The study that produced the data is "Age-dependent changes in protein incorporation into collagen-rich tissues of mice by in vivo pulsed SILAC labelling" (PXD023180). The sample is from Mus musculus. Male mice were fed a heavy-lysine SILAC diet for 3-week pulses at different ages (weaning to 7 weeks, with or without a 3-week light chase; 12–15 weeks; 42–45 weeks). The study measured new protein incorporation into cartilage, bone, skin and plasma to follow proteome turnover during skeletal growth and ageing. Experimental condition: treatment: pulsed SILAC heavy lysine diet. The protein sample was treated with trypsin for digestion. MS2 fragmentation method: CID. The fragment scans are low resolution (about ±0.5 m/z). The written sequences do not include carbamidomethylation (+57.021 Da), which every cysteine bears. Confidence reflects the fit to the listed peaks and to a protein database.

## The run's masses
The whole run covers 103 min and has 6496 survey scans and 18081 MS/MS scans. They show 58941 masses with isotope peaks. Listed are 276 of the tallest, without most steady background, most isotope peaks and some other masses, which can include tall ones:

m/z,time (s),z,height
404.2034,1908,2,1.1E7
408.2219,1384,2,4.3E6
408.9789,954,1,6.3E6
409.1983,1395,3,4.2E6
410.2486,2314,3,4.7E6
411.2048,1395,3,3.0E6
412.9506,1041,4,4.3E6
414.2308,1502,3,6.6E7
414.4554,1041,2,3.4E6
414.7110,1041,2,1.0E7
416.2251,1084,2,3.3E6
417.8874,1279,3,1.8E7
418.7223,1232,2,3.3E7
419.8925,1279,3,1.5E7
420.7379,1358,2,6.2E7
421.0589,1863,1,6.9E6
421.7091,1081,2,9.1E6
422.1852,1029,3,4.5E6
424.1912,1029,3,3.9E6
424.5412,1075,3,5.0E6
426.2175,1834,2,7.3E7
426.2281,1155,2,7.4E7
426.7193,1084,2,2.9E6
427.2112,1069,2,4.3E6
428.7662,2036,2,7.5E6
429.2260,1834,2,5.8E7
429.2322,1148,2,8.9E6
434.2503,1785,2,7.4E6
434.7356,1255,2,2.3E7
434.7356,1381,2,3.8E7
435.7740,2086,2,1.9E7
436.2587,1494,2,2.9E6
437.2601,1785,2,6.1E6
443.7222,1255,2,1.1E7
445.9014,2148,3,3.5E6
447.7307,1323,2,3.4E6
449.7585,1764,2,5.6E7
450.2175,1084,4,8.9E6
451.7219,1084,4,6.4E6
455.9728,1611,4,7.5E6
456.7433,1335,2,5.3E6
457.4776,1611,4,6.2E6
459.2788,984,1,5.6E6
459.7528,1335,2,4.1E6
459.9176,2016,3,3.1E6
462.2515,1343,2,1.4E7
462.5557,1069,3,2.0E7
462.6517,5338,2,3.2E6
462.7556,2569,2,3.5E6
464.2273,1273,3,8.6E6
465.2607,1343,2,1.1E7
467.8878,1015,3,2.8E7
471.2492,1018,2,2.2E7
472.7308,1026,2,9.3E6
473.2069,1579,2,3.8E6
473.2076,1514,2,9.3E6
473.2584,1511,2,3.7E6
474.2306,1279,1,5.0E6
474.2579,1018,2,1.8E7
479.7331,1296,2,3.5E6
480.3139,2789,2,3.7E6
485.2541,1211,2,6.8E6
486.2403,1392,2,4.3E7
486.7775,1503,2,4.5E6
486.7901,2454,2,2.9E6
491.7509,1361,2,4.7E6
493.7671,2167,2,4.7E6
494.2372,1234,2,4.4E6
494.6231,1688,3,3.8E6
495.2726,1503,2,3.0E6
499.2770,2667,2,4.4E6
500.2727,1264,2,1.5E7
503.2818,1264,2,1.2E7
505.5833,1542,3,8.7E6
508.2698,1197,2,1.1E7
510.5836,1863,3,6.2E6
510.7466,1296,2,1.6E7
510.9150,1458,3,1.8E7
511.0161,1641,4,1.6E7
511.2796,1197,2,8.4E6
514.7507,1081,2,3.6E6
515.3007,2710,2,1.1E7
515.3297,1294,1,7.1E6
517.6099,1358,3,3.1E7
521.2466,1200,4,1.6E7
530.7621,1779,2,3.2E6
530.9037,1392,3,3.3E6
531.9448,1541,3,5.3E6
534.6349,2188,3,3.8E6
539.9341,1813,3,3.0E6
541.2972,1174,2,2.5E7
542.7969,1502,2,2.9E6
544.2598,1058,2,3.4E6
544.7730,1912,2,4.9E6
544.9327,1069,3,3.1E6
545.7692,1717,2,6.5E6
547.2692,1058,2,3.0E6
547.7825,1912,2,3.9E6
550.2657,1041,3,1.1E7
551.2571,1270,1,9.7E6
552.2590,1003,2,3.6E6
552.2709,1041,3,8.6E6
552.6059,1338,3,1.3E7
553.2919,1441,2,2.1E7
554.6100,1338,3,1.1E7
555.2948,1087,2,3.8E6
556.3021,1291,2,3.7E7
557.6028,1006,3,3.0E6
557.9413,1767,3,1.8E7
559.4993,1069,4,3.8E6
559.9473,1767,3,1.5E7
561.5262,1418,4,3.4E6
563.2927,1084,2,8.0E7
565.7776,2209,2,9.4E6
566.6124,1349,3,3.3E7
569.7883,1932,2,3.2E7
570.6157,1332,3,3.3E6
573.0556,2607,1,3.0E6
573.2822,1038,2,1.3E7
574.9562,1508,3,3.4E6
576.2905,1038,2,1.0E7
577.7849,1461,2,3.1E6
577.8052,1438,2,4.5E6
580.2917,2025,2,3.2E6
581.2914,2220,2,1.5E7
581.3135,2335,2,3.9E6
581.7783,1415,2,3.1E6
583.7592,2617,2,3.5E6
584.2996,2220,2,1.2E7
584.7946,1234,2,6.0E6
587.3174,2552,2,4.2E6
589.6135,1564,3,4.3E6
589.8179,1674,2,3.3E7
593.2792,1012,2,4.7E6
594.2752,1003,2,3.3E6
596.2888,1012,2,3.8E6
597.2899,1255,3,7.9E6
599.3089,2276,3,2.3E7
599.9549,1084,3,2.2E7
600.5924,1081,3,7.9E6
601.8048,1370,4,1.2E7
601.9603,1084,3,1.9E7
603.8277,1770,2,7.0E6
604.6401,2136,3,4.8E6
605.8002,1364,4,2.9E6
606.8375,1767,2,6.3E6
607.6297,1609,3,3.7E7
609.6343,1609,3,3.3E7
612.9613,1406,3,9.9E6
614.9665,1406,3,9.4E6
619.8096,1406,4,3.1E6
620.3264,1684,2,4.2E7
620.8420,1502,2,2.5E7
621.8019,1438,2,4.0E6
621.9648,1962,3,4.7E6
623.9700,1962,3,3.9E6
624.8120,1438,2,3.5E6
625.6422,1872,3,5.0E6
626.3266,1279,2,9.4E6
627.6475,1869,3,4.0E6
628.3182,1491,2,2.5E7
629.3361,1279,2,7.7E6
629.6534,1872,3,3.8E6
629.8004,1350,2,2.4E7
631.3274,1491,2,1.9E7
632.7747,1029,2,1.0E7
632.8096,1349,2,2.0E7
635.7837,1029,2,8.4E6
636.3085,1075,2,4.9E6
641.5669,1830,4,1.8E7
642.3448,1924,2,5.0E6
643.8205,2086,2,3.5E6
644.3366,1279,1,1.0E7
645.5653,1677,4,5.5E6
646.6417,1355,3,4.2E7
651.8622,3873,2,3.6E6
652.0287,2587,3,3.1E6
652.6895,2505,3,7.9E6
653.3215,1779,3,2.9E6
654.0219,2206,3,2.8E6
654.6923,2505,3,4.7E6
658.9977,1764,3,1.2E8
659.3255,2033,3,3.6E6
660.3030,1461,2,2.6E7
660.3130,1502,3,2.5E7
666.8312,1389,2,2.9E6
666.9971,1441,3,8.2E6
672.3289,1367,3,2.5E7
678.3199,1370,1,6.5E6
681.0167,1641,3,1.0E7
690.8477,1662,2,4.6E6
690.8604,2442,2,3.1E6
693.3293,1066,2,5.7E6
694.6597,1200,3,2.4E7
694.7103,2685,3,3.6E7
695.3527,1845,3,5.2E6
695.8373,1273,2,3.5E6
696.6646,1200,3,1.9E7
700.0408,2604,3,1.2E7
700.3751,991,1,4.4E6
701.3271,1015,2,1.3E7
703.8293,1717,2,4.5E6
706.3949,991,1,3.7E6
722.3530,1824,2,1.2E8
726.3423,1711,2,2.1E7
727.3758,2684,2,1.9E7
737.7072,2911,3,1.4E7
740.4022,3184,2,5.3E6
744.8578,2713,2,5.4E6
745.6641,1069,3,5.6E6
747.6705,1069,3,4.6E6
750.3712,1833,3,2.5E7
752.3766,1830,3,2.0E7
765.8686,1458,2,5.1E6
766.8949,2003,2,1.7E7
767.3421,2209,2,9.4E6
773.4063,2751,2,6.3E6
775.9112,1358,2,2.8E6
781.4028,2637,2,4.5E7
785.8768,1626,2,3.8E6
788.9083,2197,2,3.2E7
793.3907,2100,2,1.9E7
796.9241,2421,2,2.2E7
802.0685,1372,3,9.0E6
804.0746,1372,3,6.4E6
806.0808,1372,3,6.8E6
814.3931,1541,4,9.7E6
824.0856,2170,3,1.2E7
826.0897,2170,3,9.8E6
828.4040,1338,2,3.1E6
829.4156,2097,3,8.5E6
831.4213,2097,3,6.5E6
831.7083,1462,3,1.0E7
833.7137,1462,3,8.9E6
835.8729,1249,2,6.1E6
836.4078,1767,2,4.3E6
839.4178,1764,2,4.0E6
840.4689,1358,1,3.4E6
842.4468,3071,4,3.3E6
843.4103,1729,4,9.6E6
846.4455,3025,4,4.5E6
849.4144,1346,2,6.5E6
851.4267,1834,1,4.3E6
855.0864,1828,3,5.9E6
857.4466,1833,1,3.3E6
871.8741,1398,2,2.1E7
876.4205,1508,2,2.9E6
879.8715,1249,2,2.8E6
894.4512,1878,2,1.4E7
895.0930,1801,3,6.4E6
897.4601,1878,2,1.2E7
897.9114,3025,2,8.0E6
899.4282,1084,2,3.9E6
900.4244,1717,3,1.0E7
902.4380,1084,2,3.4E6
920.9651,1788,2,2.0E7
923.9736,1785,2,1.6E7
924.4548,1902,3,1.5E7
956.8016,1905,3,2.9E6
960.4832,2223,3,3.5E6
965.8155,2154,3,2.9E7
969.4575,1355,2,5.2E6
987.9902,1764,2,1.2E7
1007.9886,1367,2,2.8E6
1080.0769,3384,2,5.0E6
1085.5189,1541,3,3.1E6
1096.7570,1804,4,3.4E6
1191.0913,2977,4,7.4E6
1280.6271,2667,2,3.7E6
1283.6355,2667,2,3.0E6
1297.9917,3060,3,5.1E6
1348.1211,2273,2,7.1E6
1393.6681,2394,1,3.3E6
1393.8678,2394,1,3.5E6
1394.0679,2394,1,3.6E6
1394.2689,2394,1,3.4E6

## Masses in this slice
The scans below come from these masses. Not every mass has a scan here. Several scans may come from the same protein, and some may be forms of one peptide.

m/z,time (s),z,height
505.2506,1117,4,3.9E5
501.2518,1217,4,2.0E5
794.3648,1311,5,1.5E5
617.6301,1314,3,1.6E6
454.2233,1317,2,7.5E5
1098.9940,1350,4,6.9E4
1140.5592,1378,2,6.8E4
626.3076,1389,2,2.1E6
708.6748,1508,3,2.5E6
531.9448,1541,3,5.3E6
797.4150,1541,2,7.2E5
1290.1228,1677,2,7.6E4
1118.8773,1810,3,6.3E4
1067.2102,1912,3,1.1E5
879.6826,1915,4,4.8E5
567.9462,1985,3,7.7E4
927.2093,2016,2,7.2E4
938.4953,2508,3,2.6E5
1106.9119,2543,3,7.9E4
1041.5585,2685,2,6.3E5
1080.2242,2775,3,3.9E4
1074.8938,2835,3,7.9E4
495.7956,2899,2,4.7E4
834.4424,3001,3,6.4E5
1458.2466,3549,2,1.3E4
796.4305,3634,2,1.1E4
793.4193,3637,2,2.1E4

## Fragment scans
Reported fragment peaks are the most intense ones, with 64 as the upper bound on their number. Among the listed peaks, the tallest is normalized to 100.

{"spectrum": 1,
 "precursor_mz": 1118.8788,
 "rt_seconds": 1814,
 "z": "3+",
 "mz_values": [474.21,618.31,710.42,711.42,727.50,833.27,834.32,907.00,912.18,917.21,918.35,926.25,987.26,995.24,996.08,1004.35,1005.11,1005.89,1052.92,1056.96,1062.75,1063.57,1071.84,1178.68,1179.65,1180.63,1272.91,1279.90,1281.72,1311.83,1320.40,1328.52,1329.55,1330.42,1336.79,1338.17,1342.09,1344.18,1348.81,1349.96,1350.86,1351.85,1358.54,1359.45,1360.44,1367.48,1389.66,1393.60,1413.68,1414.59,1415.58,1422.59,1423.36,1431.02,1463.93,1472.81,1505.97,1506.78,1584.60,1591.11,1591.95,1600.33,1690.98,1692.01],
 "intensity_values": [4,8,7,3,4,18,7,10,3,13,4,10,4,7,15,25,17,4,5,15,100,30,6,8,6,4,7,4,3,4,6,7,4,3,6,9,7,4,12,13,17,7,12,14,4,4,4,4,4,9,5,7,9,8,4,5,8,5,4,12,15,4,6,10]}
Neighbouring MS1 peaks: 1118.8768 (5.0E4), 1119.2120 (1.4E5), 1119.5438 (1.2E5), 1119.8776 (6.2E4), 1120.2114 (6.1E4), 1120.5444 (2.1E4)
Candidates, best first:
1) GIP(+15.99)GAVGAPGPAGASGDRGEAGAAGPSGPAGPRGSP(+15.99)GER (very low, 30%)
From: Collagen alpha-2(I) chain (Col1a2, Q01149), if the peptide is right
Marked peaks: 474.21 is y4, 618.31 is y6, 833.27 is y19++, 926.25 is y21++, 1004.35 is y22++, 1281.72 is y29++, 1358.54 is y31++, 1422.59 is y33++, 1348.81 is b17, 1690.98 is b20, 1178.68 is b29++, 1591.11 is b38++, 917.21 is y21-H2O++, 1349.96 is y31-H2O++ or y31-NH3++

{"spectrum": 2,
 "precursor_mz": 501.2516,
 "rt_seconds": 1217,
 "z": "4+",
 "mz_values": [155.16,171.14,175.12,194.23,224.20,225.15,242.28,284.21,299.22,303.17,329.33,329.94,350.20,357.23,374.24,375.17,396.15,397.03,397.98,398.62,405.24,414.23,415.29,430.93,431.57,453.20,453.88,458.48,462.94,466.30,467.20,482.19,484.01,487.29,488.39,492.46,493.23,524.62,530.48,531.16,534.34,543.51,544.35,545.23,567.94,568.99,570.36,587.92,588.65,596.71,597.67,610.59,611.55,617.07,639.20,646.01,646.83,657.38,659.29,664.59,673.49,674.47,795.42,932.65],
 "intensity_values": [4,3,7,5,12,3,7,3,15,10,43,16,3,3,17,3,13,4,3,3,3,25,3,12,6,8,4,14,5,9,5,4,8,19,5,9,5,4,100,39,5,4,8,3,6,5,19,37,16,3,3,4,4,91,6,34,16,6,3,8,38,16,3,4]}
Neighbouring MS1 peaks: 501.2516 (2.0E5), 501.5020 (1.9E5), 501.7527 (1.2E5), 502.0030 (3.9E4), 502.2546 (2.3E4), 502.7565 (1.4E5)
Candidates, best first:
1) GPSGDP(+15.99)GKPGERGHP(+15.99)GLAGAR (low, 50%)
2) GPSGDPGKP(+15.99)GERGHP(+15.99)GLAGAR (very low, 20%)
Same sequence; the site is what is uncertain.
From: Collagen alpha-2(I) chain (Col1a2, Q01149), if the peptide is right
Marked peaks, assuming the first: 175.12 is y1, 303.17 is y3, 374.24 is y4, 487.29 is y5, 544.35 is y6, 657.38 is y7, 329.33 is y7++, 646.01 is y13++, 430.93 is y13+++, 530.48 is y16+++, 587.92 is y18+++, 617.07 is y19+++, 155.16 is b2, 242.28 is b3, 299.22 is b4, 414.23 is b5, 405.24 is b9++, 673.49 is b14++, 224.20 is b3-H2O, 396.15 is b5-H2O, 375.17 is y4 M+1, 397.03 is b5-H2O M+1, 415.29 is b5 M+1, 488.39 is y5 M+1, 545.23 is y6 M+1

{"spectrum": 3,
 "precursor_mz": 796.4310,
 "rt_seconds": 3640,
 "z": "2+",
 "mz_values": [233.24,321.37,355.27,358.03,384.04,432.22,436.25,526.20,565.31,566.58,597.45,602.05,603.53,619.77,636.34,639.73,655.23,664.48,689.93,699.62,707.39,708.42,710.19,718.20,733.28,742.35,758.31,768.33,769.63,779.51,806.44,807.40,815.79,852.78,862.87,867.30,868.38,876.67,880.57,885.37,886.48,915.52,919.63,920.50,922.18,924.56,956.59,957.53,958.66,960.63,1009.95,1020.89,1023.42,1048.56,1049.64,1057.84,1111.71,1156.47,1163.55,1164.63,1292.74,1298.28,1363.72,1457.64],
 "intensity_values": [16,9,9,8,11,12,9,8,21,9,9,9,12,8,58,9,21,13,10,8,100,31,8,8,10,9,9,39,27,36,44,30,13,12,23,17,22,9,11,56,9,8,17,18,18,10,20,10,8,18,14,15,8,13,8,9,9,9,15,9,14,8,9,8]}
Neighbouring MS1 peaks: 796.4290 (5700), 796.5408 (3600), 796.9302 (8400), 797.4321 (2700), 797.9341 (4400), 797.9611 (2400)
Candidates, best first:
1) EVAEDELVAAEGLLK(+6.02) (very high, 99%)
From: Laminin subunit alpha-2 (Lama2, Q60675)
Marked peaks: 436.25 is y4, 565.31 is y5, 636.34 is y6, 707.39 is y7, 806.44 is y8, 919.63 is y9, 1048.56 is y10, 1163.55 is y11, 1292.74 is y12, 1363.72 is y13, 885.37 is b8, 1156.47 is b11, 526.20 is b5-H2O, 655.23 is b6-H2O, 768.33 is b7-H2O, 867.30 is b8-H2O, 758.31 is a7, 708.42 is y7 M+1, 886.48 is b8 M+1, 1049.64 is y10 M+1, 1164.63 is y11 M+1

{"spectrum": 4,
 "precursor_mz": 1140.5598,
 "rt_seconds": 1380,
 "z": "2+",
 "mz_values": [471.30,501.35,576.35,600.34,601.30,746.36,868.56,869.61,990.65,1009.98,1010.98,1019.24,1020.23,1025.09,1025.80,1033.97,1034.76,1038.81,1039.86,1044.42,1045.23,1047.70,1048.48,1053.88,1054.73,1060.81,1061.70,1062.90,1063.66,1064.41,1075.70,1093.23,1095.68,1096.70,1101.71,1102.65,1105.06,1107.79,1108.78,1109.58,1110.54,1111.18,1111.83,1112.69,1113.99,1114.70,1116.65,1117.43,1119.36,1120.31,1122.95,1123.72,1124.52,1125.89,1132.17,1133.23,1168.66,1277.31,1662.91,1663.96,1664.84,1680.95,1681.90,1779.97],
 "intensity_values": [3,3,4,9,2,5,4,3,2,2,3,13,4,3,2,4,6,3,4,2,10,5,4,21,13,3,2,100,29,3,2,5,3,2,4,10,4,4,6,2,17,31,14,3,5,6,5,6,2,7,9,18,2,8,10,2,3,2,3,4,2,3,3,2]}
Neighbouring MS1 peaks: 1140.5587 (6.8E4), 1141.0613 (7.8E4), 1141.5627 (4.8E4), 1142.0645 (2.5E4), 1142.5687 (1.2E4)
Candidates, best first:
1) RGSP(+15.99)GEAGSAGPAGPP(+15.99)GLRGSP(+15.99)GSR (very low, 35%)
From: Collagen alpha-2(I) chain (Col1a2, Q01149), if the peptide is right
Marked peaks: 576.35 is y6, 1680.95 is y19, 990.65 is y22++, 1062.90 is y24++, 471.30 is b5, 600.34 is b6, 1111.18 is b13, 1168.66 is b14, 501.35 is y5-H2O, 1095.68 is y11-NH3, 1662.91 is y19-H2O, 1663.96 is y19-NH3, 868.56 is b10-H2O, 1053.88 is b24++ or y24-H2O++, 601.30 is b6 M+1, 1664.84 is y19-NH3 M+1, 1681.90 is y19 M+1

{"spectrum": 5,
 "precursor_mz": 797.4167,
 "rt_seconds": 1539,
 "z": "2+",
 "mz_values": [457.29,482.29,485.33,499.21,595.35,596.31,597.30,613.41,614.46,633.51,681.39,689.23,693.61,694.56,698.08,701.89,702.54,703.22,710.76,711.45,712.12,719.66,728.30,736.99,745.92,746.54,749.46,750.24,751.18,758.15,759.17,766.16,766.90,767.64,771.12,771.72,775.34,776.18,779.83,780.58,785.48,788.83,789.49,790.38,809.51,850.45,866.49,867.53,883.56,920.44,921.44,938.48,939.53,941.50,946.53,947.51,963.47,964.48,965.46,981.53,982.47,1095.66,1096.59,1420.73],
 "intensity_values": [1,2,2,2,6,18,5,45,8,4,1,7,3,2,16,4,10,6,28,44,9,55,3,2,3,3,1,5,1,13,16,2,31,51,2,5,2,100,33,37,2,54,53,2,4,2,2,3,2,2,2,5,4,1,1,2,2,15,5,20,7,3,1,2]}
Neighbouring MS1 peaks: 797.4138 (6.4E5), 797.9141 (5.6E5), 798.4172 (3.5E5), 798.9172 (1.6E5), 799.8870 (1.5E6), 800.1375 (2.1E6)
Candidates, best first:
1) (+43.01)-EGIRGPRGDQGPVGR (high, 85%)
From: Collagen alpha-2(I) chain (Col1a2, Q01149)
Marked peaks: 485.33 is y5, 613.41 is y6, 728.30 is y7, 1095.66 is y11, 711.45 is y14++, 499.21 is b4, 809.51 is b7, 866.49 is b8, 981.53 is b9, 595.35 is y6-H2O, 596.31 is y6-NH3, 702.54 is y14-H2O++, 964.48 is b9-NH3, 788.83 is precursor-H2O++, 597.30 is y6-NH3 M+1, 614.46 is y6 M+1, 965.46 is b9-NH3 M+1, 982.47 is b9 M+1, 1096.59 is y11 M+1

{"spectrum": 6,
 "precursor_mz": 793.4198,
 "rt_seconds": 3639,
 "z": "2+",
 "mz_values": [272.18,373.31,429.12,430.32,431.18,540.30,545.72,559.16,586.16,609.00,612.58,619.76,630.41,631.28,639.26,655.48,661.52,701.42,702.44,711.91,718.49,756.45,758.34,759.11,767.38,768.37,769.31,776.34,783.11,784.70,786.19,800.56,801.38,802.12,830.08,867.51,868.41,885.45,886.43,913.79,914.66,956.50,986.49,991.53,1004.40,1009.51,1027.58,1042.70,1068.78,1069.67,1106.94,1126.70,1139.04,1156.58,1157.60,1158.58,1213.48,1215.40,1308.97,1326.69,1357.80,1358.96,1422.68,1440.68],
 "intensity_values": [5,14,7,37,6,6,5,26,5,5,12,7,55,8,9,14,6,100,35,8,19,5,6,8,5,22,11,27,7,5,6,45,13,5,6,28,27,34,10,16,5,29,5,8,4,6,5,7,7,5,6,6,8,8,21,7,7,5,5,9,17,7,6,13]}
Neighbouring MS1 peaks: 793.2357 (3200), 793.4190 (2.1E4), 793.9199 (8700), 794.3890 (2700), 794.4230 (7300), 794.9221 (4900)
Against scan 3, the neutral mass is about 6.02 Da lighter. Shared peaks include scan 3's b8 and b11. Shifted by that mass: that scan's y4 to 430.32, y6 to 630.41, y7 to 701.42, y8 to 800.56, y9 to 913.79.
Candidates, best first:
1) EVAEDELVAAEGLLK (very high, 99%)
From: Laminin subunit alpha-2 (Lama2, Q60675)
Marked peaks: 373.31 is y3, 430.32 is y4, 630.41 is y6, 701.42 is y7, 800.56 is y8, 913.79 is y9, 1042.70 is y10, 1157.60 is y11, 1357.80 is y13, 429.12 is b4, 885.45 is b8, 956.50 is b9, 1027.58 is b10, 1156.58 is b11, 1213.48 is b12, 1326.69 is b13, 768.37 is b7-H2O, 867.51 is b8-H2O, 1009.51 is b10-H2O, 1422.68 is b14-NH3, 272.18 is a3, 758.34 is a7, 431.18 is y4 M+1, 631.28 is y6 M+1, 702.44 is y7 M+1, 769.31 is b7-H2O M+1, 801.38 is y8 M+1, 886.43 is b8 M+1, 914.66 is y9 M+1, 1158.58 is y11 M+1, 1358.96 is y13 M+1

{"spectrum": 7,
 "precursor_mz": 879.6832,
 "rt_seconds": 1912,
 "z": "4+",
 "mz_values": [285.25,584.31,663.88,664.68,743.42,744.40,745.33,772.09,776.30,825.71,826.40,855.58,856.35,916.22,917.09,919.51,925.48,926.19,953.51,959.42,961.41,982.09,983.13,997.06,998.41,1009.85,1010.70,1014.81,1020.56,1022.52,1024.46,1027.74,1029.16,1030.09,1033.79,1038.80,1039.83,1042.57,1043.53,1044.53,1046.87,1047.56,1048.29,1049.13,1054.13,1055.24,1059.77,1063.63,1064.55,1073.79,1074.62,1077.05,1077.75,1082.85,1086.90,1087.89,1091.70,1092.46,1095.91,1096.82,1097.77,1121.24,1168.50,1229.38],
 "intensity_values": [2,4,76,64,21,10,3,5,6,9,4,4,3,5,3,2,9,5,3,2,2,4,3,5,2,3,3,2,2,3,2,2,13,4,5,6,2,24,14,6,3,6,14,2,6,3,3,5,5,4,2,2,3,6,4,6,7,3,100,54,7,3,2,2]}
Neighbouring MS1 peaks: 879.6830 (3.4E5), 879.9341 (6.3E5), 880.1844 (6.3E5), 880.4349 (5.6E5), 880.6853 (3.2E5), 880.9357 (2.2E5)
Candidates, best first: no reliable match

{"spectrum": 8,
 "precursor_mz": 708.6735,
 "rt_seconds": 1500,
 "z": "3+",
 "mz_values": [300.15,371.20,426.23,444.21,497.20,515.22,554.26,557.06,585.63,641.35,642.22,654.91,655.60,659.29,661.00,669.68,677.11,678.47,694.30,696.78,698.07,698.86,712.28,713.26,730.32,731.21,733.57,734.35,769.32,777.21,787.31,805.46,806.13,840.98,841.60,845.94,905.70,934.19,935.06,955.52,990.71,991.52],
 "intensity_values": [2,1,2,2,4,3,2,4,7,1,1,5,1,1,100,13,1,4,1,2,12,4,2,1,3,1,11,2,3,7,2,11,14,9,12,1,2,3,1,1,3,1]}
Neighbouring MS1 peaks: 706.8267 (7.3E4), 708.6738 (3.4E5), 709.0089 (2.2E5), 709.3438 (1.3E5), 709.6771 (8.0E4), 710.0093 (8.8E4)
Candidates, best first:
1) GSP(+15.99)GEAGSAGPAGPP(+15.99)GLRGSP(+15.99)GSR (moderate, 65%)
From: Collagen alpha-2(I) chain (Col1a2, Q01149), if the peptide is right
Marked peaks: 557.06 is y11++, 585.63 is y12++, 669.68 is y14++, 698.07 is y15++, 733.57 is y16++, 777.21 is y17++, 805.46 is y18++, 840.98 is y19++, 934.19 is y21++, 990.71 is y22++, 661.00 is y22+++, 515.22 is b6, 730.32 is b9, 787.31 is b10, 426.23 is b5-H2O, 497.20 is b6-H2O, 712.28 is b9-H2O, 769.32 is b10-H2O, 713.26 is b9-H2O M+1, 731.21 is b9 M+1

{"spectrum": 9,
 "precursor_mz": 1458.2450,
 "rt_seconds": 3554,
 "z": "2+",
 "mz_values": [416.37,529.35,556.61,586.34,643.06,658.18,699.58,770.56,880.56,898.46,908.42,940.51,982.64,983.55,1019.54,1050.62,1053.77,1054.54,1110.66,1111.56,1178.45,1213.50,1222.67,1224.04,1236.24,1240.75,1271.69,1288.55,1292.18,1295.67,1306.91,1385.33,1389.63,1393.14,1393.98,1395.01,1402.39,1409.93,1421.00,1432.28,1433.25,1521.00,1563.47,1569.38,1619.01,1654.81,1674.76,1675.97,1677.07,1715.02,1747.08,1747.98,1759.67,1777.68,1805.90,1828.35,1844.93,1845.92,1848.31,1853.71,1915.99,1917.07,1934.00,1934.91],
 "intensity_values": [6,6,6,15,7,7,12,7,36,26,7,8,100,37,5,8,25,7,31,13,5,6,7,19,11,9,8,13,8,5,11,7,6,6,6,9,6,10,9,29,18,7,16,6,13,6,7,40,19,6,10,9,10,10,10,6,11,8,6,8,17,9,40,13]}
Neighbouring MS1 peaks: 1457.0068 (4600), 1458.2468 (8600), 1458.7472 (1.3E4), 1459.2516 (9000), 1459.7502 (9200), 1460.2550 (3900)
Candidates, best first:
1) GPSGEP(+15.99)GTAGAP(+15.99)GTAGPQGLLGAP(+15.99)GILGLPGSR (low, 55%)
2) GP(+15.99)SGEPGTAGAP(+15.99)GTAGPQGLLGAP(+15.99)GILGLPGSR (very low, 5%)
Same sequence; the site is what is uncertain.
From: Collagen alpha-2(I) chain (Col1a2, Q01149), if the peptide is right
Marked peaks, assuming the first: 416.37 is y4, 529.35 is y5, 586.34 is y6, 699.58 is y7, 982.64 is y10, 1053.77 is y11, 1110.66 is y12, 1393.98 is y15, 1619.01 is y17, 1675.97 is y18, 1747.08 is y19, 770.56 is b9, 898.46 is b11, 1240.75 is b15, 1805.90 is b21, 1934.00 is b23, 1421.00 is y32-H2O++, 880.56 is b11-H2O, 1050.62 is b13-H2O, 1222.67 is b15-H2O, 1674.76 is b20-H2O, 1844.93 is b22-H2O, 1915.99 is b23-H2O, 983.55 is y10 M+1, 1111.56 is y12 M+1, 1677.07 is y18 M+1, 1747.98 is y19 M+1, 1917.07 is b23-H2O M+1, 1934.91 is b23 M+1

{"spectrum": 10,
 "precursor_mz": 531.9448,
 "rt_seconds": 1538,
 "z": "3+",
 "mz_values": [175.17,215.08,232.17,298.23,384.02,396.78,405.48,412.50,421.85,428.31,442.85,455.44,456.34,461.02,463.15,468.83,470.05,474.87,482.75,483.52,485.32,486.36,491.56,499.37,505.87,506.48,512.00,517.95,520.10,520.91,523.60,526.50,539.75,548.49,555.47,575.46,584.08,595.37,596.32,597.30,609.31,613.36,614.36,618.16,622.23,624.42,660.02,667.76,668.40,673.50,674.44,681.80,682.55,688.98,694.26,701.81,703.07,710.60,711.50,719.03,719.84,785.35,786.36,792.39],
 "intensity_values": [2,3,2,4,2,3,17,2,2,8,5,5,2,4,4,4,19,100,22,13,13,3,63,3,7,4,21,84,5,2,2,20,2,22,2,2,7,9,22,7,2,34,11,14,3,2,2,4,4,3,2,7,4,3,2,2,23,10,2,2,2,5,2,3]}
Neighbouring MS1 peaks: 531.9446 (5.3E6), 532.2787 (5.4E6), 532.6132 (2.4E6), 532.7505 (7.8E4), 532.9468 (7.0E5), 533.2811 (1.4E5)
Same neutral mass as scan 5, at another charge and at about the same time. The peaks in common include scan 5's b4, y5 and y6.
Candidates, best first:
1) (+43.01)-EGIRGPRGDQGPVGR (high, 85%)
From: Collagen alpha-2(I) chain (Col1a2, Q01149)
Marked peaks: 175.17 is y1, 232.17 is y2, 428.31 is y4, 485.32 is y5, 613.36 is y6, 785.35 is y8, 548.49 is y11++, 474.87 is y14+++, 499.37 is b4, 405.48 is b7++, 491.56 is b9++, 710.60 is b14++, 595.37 is y6-H2O, 596.32 is y6-NH3, 486.36 is y5 M+1, 597.30 is y6-NH3 M+1, 614.36 is y6 M+1, 786.36 is y8 M+1

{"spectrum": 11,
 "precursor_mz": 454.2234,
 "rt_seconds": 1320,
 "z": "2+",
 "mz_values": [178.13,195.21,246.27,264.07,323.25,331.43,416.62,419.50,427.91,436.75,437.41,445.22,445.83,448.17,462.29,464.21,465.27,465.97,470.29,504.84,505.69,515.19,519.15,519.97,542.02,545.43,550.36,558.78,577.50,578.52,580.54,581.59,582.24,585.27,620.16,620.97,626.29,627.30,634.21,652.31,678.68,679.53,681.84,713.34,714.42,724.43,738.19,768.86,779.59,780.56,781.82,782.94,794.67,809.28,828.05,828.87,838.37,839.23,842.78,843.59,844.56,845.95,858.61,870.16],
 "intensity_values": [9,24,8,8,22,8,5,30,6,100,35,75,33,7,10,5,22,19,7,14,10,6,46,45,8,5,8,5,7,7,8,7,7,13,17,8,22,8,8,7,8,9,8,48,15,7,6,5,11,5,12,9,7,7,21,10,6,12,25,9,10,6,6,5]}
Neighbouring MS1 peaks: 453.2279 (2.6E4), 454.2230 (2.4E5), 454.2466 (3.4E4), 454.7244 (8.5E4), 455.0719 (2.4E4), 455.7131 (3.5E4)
Candidates, best first:
1) GHSGMDGLK(+6.02) (very high, 98%)
From: Collagen alpha-2(I) chain (Col1a2, Q01149)
Marked peaks: 323.25 is y3, 626.29 is y6, 713.34 is y7, 195.21 is b2, 470.29 is b5, 585.27 is b6, 264.07 is b3-H2O, 445.22 is precursor-H2O++, 627.30 is y6 M+1, 714.42 is y7 M+1

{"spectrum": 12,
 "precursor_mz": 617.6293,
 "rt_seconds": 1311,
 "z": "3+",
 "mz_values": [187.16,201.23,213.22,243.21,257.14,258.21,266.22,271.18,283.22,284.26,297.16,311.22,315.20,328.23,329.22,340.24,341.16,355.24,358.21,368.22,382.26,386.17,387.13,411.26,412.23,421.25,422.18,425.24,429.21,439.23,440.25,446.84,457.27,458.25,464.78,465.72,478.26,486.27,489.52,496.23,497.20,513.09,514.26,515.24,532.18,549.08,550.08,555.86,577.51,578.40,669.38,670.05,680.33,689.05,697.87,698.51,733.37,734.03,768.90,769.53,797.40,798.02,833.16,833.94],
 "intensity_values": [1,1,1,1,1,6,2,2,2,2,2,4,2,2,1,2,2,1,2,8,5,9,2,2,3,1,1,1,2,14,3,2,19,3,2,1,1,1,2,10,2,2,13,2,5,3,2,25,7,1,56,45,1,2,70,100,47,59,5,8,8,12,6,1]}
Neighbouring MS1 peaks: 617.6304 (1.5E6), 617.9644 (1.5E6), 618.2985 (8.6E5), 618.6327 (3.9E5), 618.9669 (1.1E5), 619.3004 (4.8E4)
Candidates, best first:
1) GEAGAAGPSGPAGPRGSP(+15.99)GER (low, 55%)
2) GEAGAAGPSGPAGP(+15.99)RGSPGER (very low, 15%)
Same sequence; the site is what is uncertain.
From: Collagen alpha-2(I) chain (Col1a2, Q01149), if the peptide is right
Marked peaks, assuming the first: 464.78 is y9++, 577.51 is y12++, 669.38 is y14++, 697.87 is y15++, 733.37 is y16++, 768.90 is y17++, 797.40 is y18++, 833.16 is y19++, 555.86 is y19+++, 258.21 is b3, 386.17 is b5, 457.27 is b6, 514.26 is b7, 368.22 is b5-H2O, 439.23 is b6-H2O, 496.23 is b7-H2O, 429.21 is a6, 387.13 is b5 M+1, 440.25 is b6-H2O M+1, 458.25 is b6 M+1, 497.20 is b7-H2O M+1, 515.24 is b7 M+1

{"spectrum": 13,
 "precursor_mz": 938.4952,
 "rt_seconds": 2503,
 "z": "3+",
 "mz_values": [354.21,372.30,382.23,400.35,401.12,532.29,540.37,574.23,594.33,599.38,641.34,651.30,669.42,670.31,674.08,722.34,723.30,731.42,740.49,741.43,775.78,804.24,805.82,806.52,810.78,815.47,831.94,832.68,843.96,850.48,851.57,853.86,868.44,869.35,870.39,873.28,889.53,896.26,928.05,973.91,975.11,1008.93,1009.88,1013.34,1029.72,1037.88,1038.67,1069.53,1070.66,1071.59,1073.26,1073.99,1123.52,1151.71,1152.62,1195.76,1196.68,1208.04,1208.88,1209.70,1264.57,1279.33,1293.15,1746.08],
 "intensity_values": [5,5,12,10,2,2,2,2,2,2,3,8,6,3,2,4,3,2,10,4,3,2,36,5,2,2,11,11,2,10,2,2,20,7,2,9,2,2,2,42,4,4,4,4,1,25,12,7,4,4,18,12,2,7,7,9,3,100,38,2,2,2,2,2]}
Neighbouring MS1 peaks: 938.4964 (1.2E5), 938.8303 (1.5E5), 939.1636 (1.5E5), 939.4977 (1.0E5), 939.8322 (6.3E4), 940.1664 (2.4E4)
Candidates, best first:
1) GATGLP(+15.99)GVAGAP(+15.99)GLP(+15.99)GPRGIP(+15.99)GPAGAAGATGAR (very low, 35%)
From: Collagen alpha-2(I) chain (Col1a2, Q01149), if the peptide is right
Marked peaks: 731.42 is y9, 1069.53 is y13, 775.78 is y18++, 831.94 is y19++, 973.91 is y22++, 1037.88 is y24++, 1073.26 is y25++, 1208.04 is y28++, 805.82 is y28+++, 400.35 is b5, 669.42 is b8, 740.49 is b9, 868.44 is b11, 1151.71 is b14, 873.28 is b20++, 382.23 is b5-H2O, 651.30 is b8-H2O, 850.48 is b11-H2O, 372.30 is a5, 670.31 is b8 M+1, 741.43 is b9 M+1, 851.57 is b11-H2O M+1, 869.35 is b11 M+1

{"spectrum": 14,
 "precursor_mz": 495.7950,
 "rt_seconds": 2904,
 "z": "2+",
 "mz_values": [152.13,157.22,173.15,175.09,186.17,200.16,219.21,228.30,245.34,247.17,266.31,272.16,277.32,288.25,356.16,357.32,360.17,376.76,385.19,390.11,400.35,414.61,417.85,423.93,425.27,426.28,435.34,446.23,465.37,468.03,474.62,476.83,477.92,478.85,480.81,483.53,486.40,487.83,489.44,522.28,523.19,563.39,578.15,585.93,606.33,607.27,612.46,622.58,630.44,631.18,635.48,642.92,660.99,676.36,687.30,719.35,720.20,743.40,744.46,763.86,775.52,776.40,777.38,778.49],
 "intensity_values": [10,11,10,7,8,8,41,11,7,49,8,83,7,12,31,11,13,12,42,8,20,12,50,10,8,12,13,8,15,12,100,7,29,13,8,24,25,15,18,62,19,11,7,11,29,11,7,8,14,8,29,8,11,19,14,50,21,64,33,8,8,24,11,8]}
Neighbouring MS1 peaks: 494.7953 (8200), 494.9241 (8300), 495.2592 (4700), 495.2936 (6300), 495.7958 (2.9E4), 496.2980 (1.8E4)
Candidates, best first:
1) (+43.01)-LAQIHIPR (high, 85%)
From: Alpha-1-antitrypsin 1-5 (Serpina1e, Q00898)
Marked peaks: 175.09 is y1, 272.16 is y2, 385.19 is y3, 522.28 is y4, 635.48 is y5, 417.85 is y7++, 356.16 is b3, 606.33 is b5, 719.35 is b6, 200.16 is a2, 523.19 is y4 M+1, 607.27 is b5 M+1, 720.20 is b6 M+1

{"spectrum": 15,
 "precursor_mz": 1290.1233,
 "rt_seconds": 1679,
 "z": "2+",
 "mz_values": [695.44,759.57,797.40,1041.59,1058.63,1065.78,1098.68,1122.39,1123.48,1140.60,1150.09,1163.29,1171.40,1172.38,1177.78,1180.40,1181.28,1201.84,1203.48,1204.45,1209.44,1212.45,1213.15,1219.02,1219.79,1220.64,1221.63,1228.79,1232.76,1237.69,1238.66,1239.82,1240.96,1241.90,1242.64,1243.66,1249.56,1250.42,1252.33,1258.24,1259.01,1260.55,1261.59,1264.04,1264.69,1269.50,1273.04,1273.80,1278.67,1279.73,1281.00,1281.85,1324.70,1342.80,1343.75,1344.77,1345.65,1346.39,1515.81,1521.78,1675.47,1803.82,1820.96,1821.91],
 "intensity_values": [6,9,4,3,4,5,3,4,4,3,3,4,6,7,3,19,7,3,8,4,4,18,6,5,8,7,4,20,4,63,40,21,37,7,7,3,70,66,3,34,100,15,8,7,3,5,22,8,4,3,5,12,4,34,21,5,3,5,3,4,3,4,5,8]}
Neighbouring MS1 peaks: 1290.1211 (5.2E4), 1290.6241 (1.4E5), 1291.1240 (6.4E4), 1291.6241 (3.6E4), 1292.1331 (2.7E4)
Candidates, best first:
1) GSTGPAGIRGPNGDAGRP(+15.99)GEP(+15.99)GLM(+15.99)GPR (very low, 25%)
2) GSTGPAGIRGPNGDAGRP(+15.99)GEP(+15.99)GLMGP(+15.99)R (very low, 10%)
Same sequence; the site is what is uncertain.
From: Collagen alpha-2(I) chain (Col1a2, Q01149), if the peptide is right
Marked peaks, assuming the first: 759.57 is y7, 1058.63 is y10, 1342.80 is y13, 797.40 is b9, 1065.78 is b12, 1237.69 is b14, 1521.78 is b17, 1820.96 is b20, 1203.48 is b26++, 1041.59 is y10-NH3, 1324.70 is y13-H2O, 1219.79 is b14-H2O, 1803.82 is b20-NH3, 1238.66 is b14 M+1, 1343.75 is y13 M+1

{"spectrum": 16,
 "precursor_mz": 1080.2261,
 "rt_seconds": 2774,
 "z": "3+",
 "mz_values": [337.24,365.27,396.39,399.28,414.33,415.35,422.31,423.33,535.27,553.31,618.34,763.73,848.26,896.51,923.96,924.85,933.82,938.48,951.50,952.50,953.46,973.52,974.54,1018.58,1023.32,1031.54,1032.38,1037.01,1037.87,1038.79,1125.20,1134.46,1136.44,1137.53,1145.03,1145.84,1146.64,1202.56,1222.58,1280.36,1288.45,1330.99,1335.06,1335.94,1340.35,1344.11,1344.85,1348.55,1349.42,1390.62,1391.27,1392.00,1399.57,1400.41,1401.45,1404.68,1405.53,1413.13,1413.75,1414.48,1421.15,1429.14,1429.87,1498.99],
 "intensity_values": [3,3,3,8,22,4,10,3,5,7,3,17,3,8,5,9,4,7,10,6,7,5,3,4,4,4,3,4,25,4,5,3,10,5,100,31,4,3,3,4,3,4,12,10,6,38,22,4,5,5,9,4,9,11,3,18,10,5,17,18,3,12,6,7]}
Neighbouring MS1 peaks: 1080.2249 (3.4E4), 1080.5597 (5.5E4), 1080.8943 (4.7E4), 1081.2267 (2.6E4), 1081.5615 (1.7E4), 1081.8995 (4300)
Candidates, best first:
1) EGPVGLP(+15.99)GIDGRP(+15.99)GPIGPAGPRGEAGNIGFP(+15.99)GPK (very low, 35%)
From: Collagen alpha-2(I) chain (Col1a2, Q01149), if the peptide is right
Marked peaks: 414.33 is y4, 618.34 is y6, 973.52 is y10, 848.26 is y18++, 1145.03 is y24++, 763.73 is y24+++, 1344.11 is y28++, 896.51 is y28+++, 1400.41 is y29++, 1429.14 is y30++, 553.31 is b6, 951.50 is b10, 1391.27 is y29-H2O++, 365.27 is b4-H2O, 422.31 is b5-H2O, 535.27 is b6-H2O, 1404.68 is b30-H2O++ or b30-NH3++, 415.35 is y4 M+1, 952.50 is b10 M+1, 974.54 is y10 M+1

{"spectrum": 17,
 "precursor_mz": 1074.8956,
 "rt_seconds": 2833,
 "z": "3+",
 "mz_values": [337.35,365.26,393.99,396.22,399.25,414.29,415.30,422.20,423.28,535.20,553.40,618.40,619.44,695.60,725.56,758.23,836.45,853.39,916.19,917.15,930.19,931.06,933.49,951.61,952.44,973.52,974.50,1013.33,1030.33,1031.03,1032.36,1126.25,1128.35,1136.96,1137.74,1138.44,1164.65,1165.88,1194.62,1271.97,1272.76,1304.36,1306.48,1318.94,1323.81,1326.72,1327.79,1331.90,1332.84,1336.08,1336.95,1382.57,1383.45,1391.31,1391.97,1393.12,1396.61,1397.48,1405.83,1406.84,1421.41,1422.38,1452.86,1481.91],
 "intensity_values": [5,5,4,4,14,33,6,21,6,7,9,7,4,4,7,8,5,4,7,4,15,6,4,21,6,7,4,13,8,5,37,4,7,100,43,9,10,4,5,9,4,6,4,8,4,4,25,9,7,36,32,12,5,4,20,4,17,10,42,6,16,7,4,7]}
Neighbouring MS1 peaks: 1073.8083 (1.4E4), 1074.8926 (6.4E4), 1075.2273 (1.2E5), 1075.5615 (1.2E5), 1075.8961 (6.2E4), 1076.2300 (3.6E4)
Candidates, best first:
1) EGPVGLP(+15.99)GIDGRPGPIGPAGPRGEAGNIGFP(+15.99)GPK (very low, 35%)
From: Collagen alpha-2(I) chain (Col1a2, Q01149), if the peptide is right
Marked peaks: 414.29 is y4, 618.40 is y6, 973.52 is y10, 1030.33 is y22++, 1136.96 is y24++, 758.23 is y24+++, 1336.08 is y28++, 1013.33 is y32+++, 553.40 is b6, 836.45 is b9, 951.61 is b10, 1164.65 is b12, 1331.90 is b29++, 396.22 is y4-H2O, 365.26 is b4-H2O, 422.20 is b5-H2O, 933.49 is b10-H2O, 1032.36 is y33+++ or b22++, 1396.61 is b30-H2O++ or b30-NH3++, 415.30 is y4 M+1, 952.44 is b10 M+1, 974.50 is y10 M+1

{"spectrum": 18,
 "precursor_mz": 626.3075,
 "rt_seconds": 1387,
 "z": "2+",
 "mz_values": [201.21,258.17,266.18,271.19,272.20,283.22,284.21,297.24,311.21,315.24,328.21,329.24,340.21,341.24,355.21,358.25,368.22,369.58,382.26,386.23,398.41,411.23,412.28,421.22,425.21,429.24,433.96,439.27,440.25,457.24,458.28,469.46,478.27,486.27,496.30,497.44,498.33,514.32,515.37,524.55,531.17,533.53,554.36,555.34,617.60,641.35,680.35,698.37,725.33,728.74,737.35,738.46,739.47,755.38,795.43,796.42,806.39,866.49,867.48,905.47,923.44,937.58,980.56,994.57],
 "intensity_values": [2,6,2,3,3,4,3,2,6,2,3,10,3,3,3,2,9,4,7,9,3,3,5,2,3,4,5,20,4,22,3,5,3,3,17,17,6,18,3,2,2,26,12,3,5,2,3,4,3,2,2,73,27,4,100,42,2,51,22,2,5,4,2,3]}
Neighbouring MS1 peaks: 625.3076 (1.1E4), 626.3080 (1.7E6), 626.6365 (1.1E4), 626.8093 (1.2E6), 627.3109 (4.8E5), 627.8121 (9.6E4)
Candidates, best first:
1) GEAGAAGPSGPAGPR (very high, 99%)
From: Collagen alpha-2(I) chain (Col1a2, Q01149)
Marked peaks: 272.20 is y2, 329.24 is y3, 554.36 is y6, 738.46 is y8, 795.43 is y9, 398.41 is y9++, 866.49 is y10, 937.58 is y11, 994.57 is y12, 533.53 is y13++, 258.17 is b3, 315.24 is b4, 386.23 is b5, 457.24 is b6, 514.32 is b7, 698.37 is b9, 755.38 is b10, 923.44 is b12, 980.56 is b13, 311.21 is y3-H2O, 382.26 is y4-H2O, 297.24 is b4-H2O, 368.22 is b5-H2O, 439.27 is b6-H2O, 496.30 is b7-H2O, 680.35 is b9-H2O, 737.35 is b10-H2O, 905.47 is b12-H2O, 429.24 is a6, 486.27 is a7, 458.28 is b6 M+1, 515.37 is b7 M+1, 555.34 is y6 M+1, 739.47 is y8 M+1, 796.42 is y9 M+1, 867.48 is y10 M+1

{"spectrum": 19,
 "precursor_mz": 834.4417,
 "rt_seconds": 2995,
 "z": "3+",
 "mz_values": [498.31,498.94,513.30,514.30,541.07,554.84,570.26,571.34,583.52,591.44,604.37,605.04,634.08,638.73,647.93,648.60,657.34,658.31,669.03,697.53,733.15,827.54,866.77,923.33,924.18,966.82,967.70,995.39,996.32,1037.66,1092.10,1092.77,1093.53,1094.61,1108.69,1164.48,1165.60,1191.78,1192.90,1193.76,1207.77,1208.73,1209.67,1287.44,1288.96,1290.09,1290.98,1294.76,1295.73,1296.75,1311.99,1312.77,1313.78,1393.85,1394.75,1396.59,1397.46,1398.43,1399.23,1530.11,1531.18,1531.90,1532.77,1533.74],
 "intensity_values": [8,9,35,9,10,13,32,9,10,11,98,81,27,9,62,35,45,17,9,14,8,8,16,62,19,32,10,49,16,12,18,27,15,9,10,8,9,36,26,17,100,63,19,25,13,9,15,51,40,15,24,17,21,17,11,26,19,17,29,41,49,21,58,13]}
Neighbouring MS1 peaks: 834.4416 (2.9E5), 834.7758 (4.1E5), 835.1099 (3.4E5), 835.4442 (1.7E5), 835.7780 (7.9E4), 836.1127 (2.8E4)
Candidates, best first:
1) GERGLP(+15.99)GIAGALGEP(+15.99)GPLGISGPP(+15.99)GAR (low, 60%)
From: Collagen alpha-2(I) chain (Col1a2, Q01149), if the peptide is right
Marked peaks: 570.26 is y6, 657.34 is y7, 827.54 is y9, 1037.66 is y11, 1207.77 is y13, 604.37 is y13++, 669.03 is y14++, 1393.85 is y15, 697.53 is y15++, 498.31 is b11++, 1108.69 is b12, 554.84 is b12++, 1165.60 is b13, 583.52 is b13++, 1294.76 is b14, 647.93 is b14++, 733.15 is b16++, 866.77 is b19++, 923.33 is b20++, 966.82 is b21++, 1164.48 is b26++, 513.30 is y5 or b5, 571.34 is y6 M+1, 658.31 is y7 M+1, 1208.73 is y13 M+1, 1295.73 is b14 M+1, 1394.75 is y15 M+1

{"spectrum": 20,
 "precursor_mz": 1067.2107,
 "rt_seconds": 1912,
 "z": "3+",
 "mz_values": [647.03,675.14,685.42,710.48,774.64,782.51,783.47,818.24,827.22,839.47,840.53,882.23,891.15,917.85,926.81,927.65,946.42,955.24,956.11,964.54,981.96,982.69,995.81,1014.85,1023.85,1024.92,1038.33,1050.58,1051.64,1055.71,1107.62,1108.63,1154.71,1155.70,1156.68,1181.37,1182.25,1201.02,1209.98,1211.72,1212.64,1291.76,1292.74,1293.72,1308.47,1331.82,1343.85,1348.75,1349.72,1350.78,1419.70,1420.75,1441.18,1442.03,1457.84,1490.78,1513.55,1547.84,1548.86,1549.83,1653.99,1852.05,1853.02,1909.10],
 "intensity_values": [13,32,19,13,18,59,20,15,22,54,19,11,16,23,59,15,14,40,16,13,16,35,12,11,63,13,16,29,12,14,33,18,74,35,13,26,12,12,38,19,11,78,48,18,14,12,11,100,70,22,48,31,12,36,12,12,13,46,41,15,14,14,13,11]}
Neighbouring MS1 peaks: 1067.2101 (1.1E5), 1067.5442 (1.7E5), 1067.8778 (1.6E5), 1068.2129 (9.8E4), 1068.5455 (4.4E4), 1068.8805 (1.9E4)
Candidates, best first: unassigned

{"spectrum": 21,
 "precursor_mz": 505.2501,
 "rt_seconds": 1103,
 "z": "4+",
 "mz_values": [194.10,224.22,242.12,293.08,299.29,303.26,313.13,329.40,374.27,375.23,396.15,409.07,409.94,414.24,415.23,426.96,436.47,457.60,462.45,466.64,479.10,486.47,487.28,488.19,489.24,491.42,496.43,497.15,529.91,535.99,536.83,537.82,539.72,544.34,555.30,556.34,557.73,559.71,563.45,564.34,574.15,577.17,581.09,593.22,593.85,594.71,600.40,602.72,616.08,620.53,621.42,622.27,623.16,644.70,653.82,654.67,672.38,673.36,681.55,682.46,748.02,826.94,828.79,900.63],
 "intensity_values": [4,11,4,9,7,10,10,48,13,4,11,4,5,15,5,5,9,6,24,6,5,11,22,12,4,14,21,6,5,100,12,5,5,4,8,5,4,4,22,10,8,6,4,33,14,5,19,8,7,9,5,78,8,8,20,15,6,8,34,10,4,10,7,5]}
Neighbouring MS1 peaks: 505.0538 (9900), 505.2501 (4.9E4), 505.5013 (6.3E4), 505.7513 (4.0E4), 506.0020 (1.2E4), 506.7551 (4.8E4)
Candidates, best first:
1) GPSGDP(+15.99)GKP(+15.99)GERGHP(+15.99)GLAGAR (moderate, 70%)
From: Collagen alpha-2(I) chain (Col1a2, Q01149), if the peptide is right
Marked peaks: 303.26 is y3, 374.27 is y4, 487.28 is y5, 544.34 is y6, 329.40 is y7++, 653.82 is y13++, 436.47 is y13+++, 535.99 is y16+++, 574.15 is y17+++, 593.22 is y18+++, 622.27 is y19+++, 242.12 is b3, 299.29 is b4, 414.24 is b5, 681.55 is b14++, 224.22 is b3-H2O, 396.15 is b5-H2O, 375.23 is y4 M+1, 415.23 is b5 M+1

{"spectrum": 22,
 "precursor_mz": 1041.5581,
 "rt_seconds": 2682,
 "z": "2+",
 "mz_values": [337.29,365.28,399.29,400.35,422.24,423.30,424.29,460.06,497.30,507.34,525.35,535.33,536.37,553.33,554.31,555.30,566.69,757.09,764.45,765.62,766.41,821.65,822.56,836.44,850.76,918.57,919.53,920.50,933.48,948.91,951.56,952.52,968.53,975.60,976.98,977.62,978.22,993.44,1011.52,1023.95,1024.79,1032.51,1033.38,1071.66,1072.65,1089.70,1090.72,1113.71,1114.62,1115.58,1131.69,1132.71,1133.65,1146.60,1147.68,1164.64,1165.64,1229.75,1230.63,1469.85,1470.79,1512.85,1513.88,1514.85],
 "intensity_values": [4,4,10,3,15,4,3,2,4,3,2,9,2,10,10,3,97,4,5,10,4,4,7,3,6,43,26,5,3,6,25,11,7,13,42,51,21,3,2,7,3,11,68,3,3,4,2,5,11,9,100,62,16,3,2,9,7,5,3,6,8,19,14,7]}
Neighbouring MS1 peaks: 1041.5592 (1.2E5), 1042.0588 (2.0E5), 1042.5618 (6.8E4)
Candidates, best first:
1) EGPVGLP(+15.99)GIDGRPGPIGPAGPR (moderate, 75%)
From: Collagen alpha-2(I) chain (Col1a2, Q01149), if the peptide is right
Marked peaks: 497.30 is y5, 554.31 is y6, 764.45 is y8, 918.57 is y10, 1131.69 is y12, 566.69 is y12++, 765.62 is y16++, 976.98 is y21++, 553.33 is b6, 836.44 is b9, 951.56 is b10, 1164.64 is b12, 1113.71 is y12-H2O, 1114.62 is y12-NH3, 1229.75 is y13-NH3, 1512.85 is y16-NH3, 365.28 is b4-H2O, 422.24 is b5-H2O, 535.33 is b6-H2O, 933.48 is b10-H2O, 1146.60 is b12-H2O, 525.35 is a6, 1032.51 is precursor-H2O++, 423.30 is b5-H2O M+1, 555.30 is y6 M+1, 919.53 is y10 M+1, 952.52 is b10 M+1, 1115.58 is y12-NH3 M+1, 1132.71 is y12 M+1, 1165.64 is b12 M+1, 1230.63 is y13-NH3 M+1, 1513.88 is y16-NH3 M+1

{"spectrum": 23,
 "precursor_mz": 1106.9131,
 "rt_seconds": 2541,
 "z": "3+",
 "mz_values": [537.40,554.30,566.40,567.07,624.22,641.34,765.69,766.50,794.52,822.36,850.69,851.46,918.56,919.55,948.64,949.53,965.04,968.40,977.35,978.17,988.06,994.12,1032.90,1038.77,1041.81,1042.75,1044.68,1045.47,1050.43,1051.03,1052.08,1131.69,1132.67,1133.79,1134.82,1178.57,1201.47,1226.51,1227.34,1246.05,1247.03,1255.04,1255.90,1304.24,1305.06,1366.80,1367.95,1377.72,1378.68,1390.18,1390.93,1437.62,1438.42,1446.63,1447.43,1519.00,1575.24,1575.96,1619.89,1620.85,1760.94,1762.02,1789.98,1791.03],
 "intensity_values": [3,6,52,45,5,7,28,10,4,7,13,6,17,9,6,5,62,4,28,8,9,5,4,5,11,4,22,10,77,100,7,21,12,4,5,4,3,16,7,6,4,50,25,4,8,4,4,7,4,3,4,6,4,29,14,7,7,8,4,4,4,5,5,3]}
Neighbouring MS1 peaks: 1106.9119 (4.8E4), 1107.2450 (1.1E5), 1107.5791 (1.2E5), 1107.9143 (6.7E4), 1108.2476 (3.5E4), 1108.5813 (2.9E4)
Candidates, best first:
1) GLP(+15.99)GSP(+15.99)GNVGPSGKEGPVGLP(+15.99)GIDGRPGPIGPAGPR (moderate, 70%)
From: Collagen alpha-2(I) chain (Col1a2, Q01149), if the peptide is right
Marked peaks: 554.30 is y6, 918.56 is y10, 1131.69 is y12, 566.40 is y12++, 765.69 is y16++, 850.69 is y18++, 977.35 is y21++, 1041.81 is y22++, 1226.51 is y26++, 1255.04 is y27++, 1304.24 is y28++, 1446.63 is y31++, 1050.43 is y34+++, 1366.80 is b15, 1619.89 is b18, 1789.98 is b20, 1201.47 is b26++, 537.40 is y6-NH3, 919.55 is y10 M+1, 1132.67 is y12 M+1, 1367.95 is b15 M+1, 1620.85 is b18 M+1, 1791.03 is b20 M+1

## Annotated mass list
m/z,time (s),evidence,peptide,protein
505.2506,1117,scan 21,GPSGDP(+15.99)GKP(+15.99)GERGHP(+15.99)GLAGAR (uncertain),"Col1a2, if the peptide is right"
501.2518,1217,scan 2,GPSGDP(+15.99)GKPGERGHP(+15.99)GLAGAR (uncertain),"Col1a2, if the peptide is right"
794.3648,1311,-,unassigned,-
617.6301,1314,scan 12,GEAGAAGPSGPAGPRGSP(+15.99)GER (uncertain),"Col1a2, if the peptide is right"
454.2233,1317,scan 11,GHSGMDGLK(+6.02),Col1a2
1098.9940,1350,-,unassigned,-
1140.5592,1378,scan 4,RGSP(+15.99)GEAGSAGPAGPP(+15.99)GLRGSP(+15.99)GSR (only a guess),"Col1a2, if the peptide is right"
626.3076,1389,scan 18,GEAGAAGPSGPAGPR,Col1a2
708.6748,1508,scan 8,GSP(+15.99)GEAGSAGPAGPP(+15.99)GLRGSP(+15.99)GSR (uncertain),"Col1a2, if the peptide is right"
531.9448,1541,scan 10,(+43.01)-EGIRGPRGDQGPVGR,Col1a2
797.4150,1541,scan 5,(+43.01)-EGIRGPRGDQGPVGR,Col1a2
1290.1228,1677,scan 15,GSTGPAGIRGPNGDAGRP(+15.99)GEP(+15.99)GLM(+15.99)GPR (only a guess),"Col1a2, if the peptide is right"
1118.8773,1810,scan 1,GIP(+15.99)GAVGAPGPAGASGDRGEAGAAGPSGPAGPRGSP(+15.99)GER (only a guess),"Col1a2, if the peptide is right"
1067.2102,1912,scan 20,unassigned,-
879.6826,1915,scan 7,unassigned,-
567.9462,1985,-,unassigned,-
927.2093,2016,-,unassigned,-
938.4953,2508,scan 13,GATGLP(+15.99)GVAGAP(+15.99)GLP(+15.99)GPRGIP(+15.99)GPAGAAGATGAR (only a guess),"Col1a2, if the peptide is right"
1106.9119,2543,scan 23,GLP(+15.99)GSP(+15.99)GNVGPSGKEGPVGLP(+15.99)GIDGRPGPIGPAGPR (uncertain),"Col1a2, if the peptide is right"
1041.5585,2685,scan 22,EGPVGLP(+15.99)GIDGRPGPIGPAGPR (uncertain),"Col1a2, if the peptide is right"
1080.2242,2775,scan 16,EGPVGLP(+15.99)GIDGRP(+15.99)GPIGPAGPRGEAGNIGFP(+15.99)GPK (only a guess),"Col1a2, if the peptide is right"
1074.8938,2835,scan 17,EGPVGLP(+15.99)GIDGRPGPIGPAGPRGEAGNIGFP(+15.99)GPK (only a guess),"Col1a2, if the peptide is right"
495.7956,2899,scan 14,(+43.01)-LAQIHIPR,Serpina1e
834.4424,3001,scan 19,GERGLP(+15.99)GIAGALGEP(+15.99)GPLGISGPP(+15.99)GAR (uncertain),"Col1a2, if the peptide is right"
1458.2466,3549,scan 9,GPSGEP(+15.99)GTAGAP(+15.99)GTAGPQGLLGAP(+15.99)GILGLPGSR (uncertain),"Col1a2, if the peptide is right"
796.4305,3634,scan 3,EVAEDELVAAEGLLK(+6.02),Lama2
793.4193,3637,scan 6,EVAEDELVAAEGLLK,Lama2

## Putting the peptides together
- Scans 5, 10, 11 and 18: 3 peptides of Collagen alpha-2(I) chain (Col1a2, Q01149). These scans cover residues 187-195, 700-714 and 822-836 of its 1372 residues. Scans 1, 2, 4, 8, 9, 12, 13, 15, 16, 17, 19, 21, 22 and 23 may belong here too.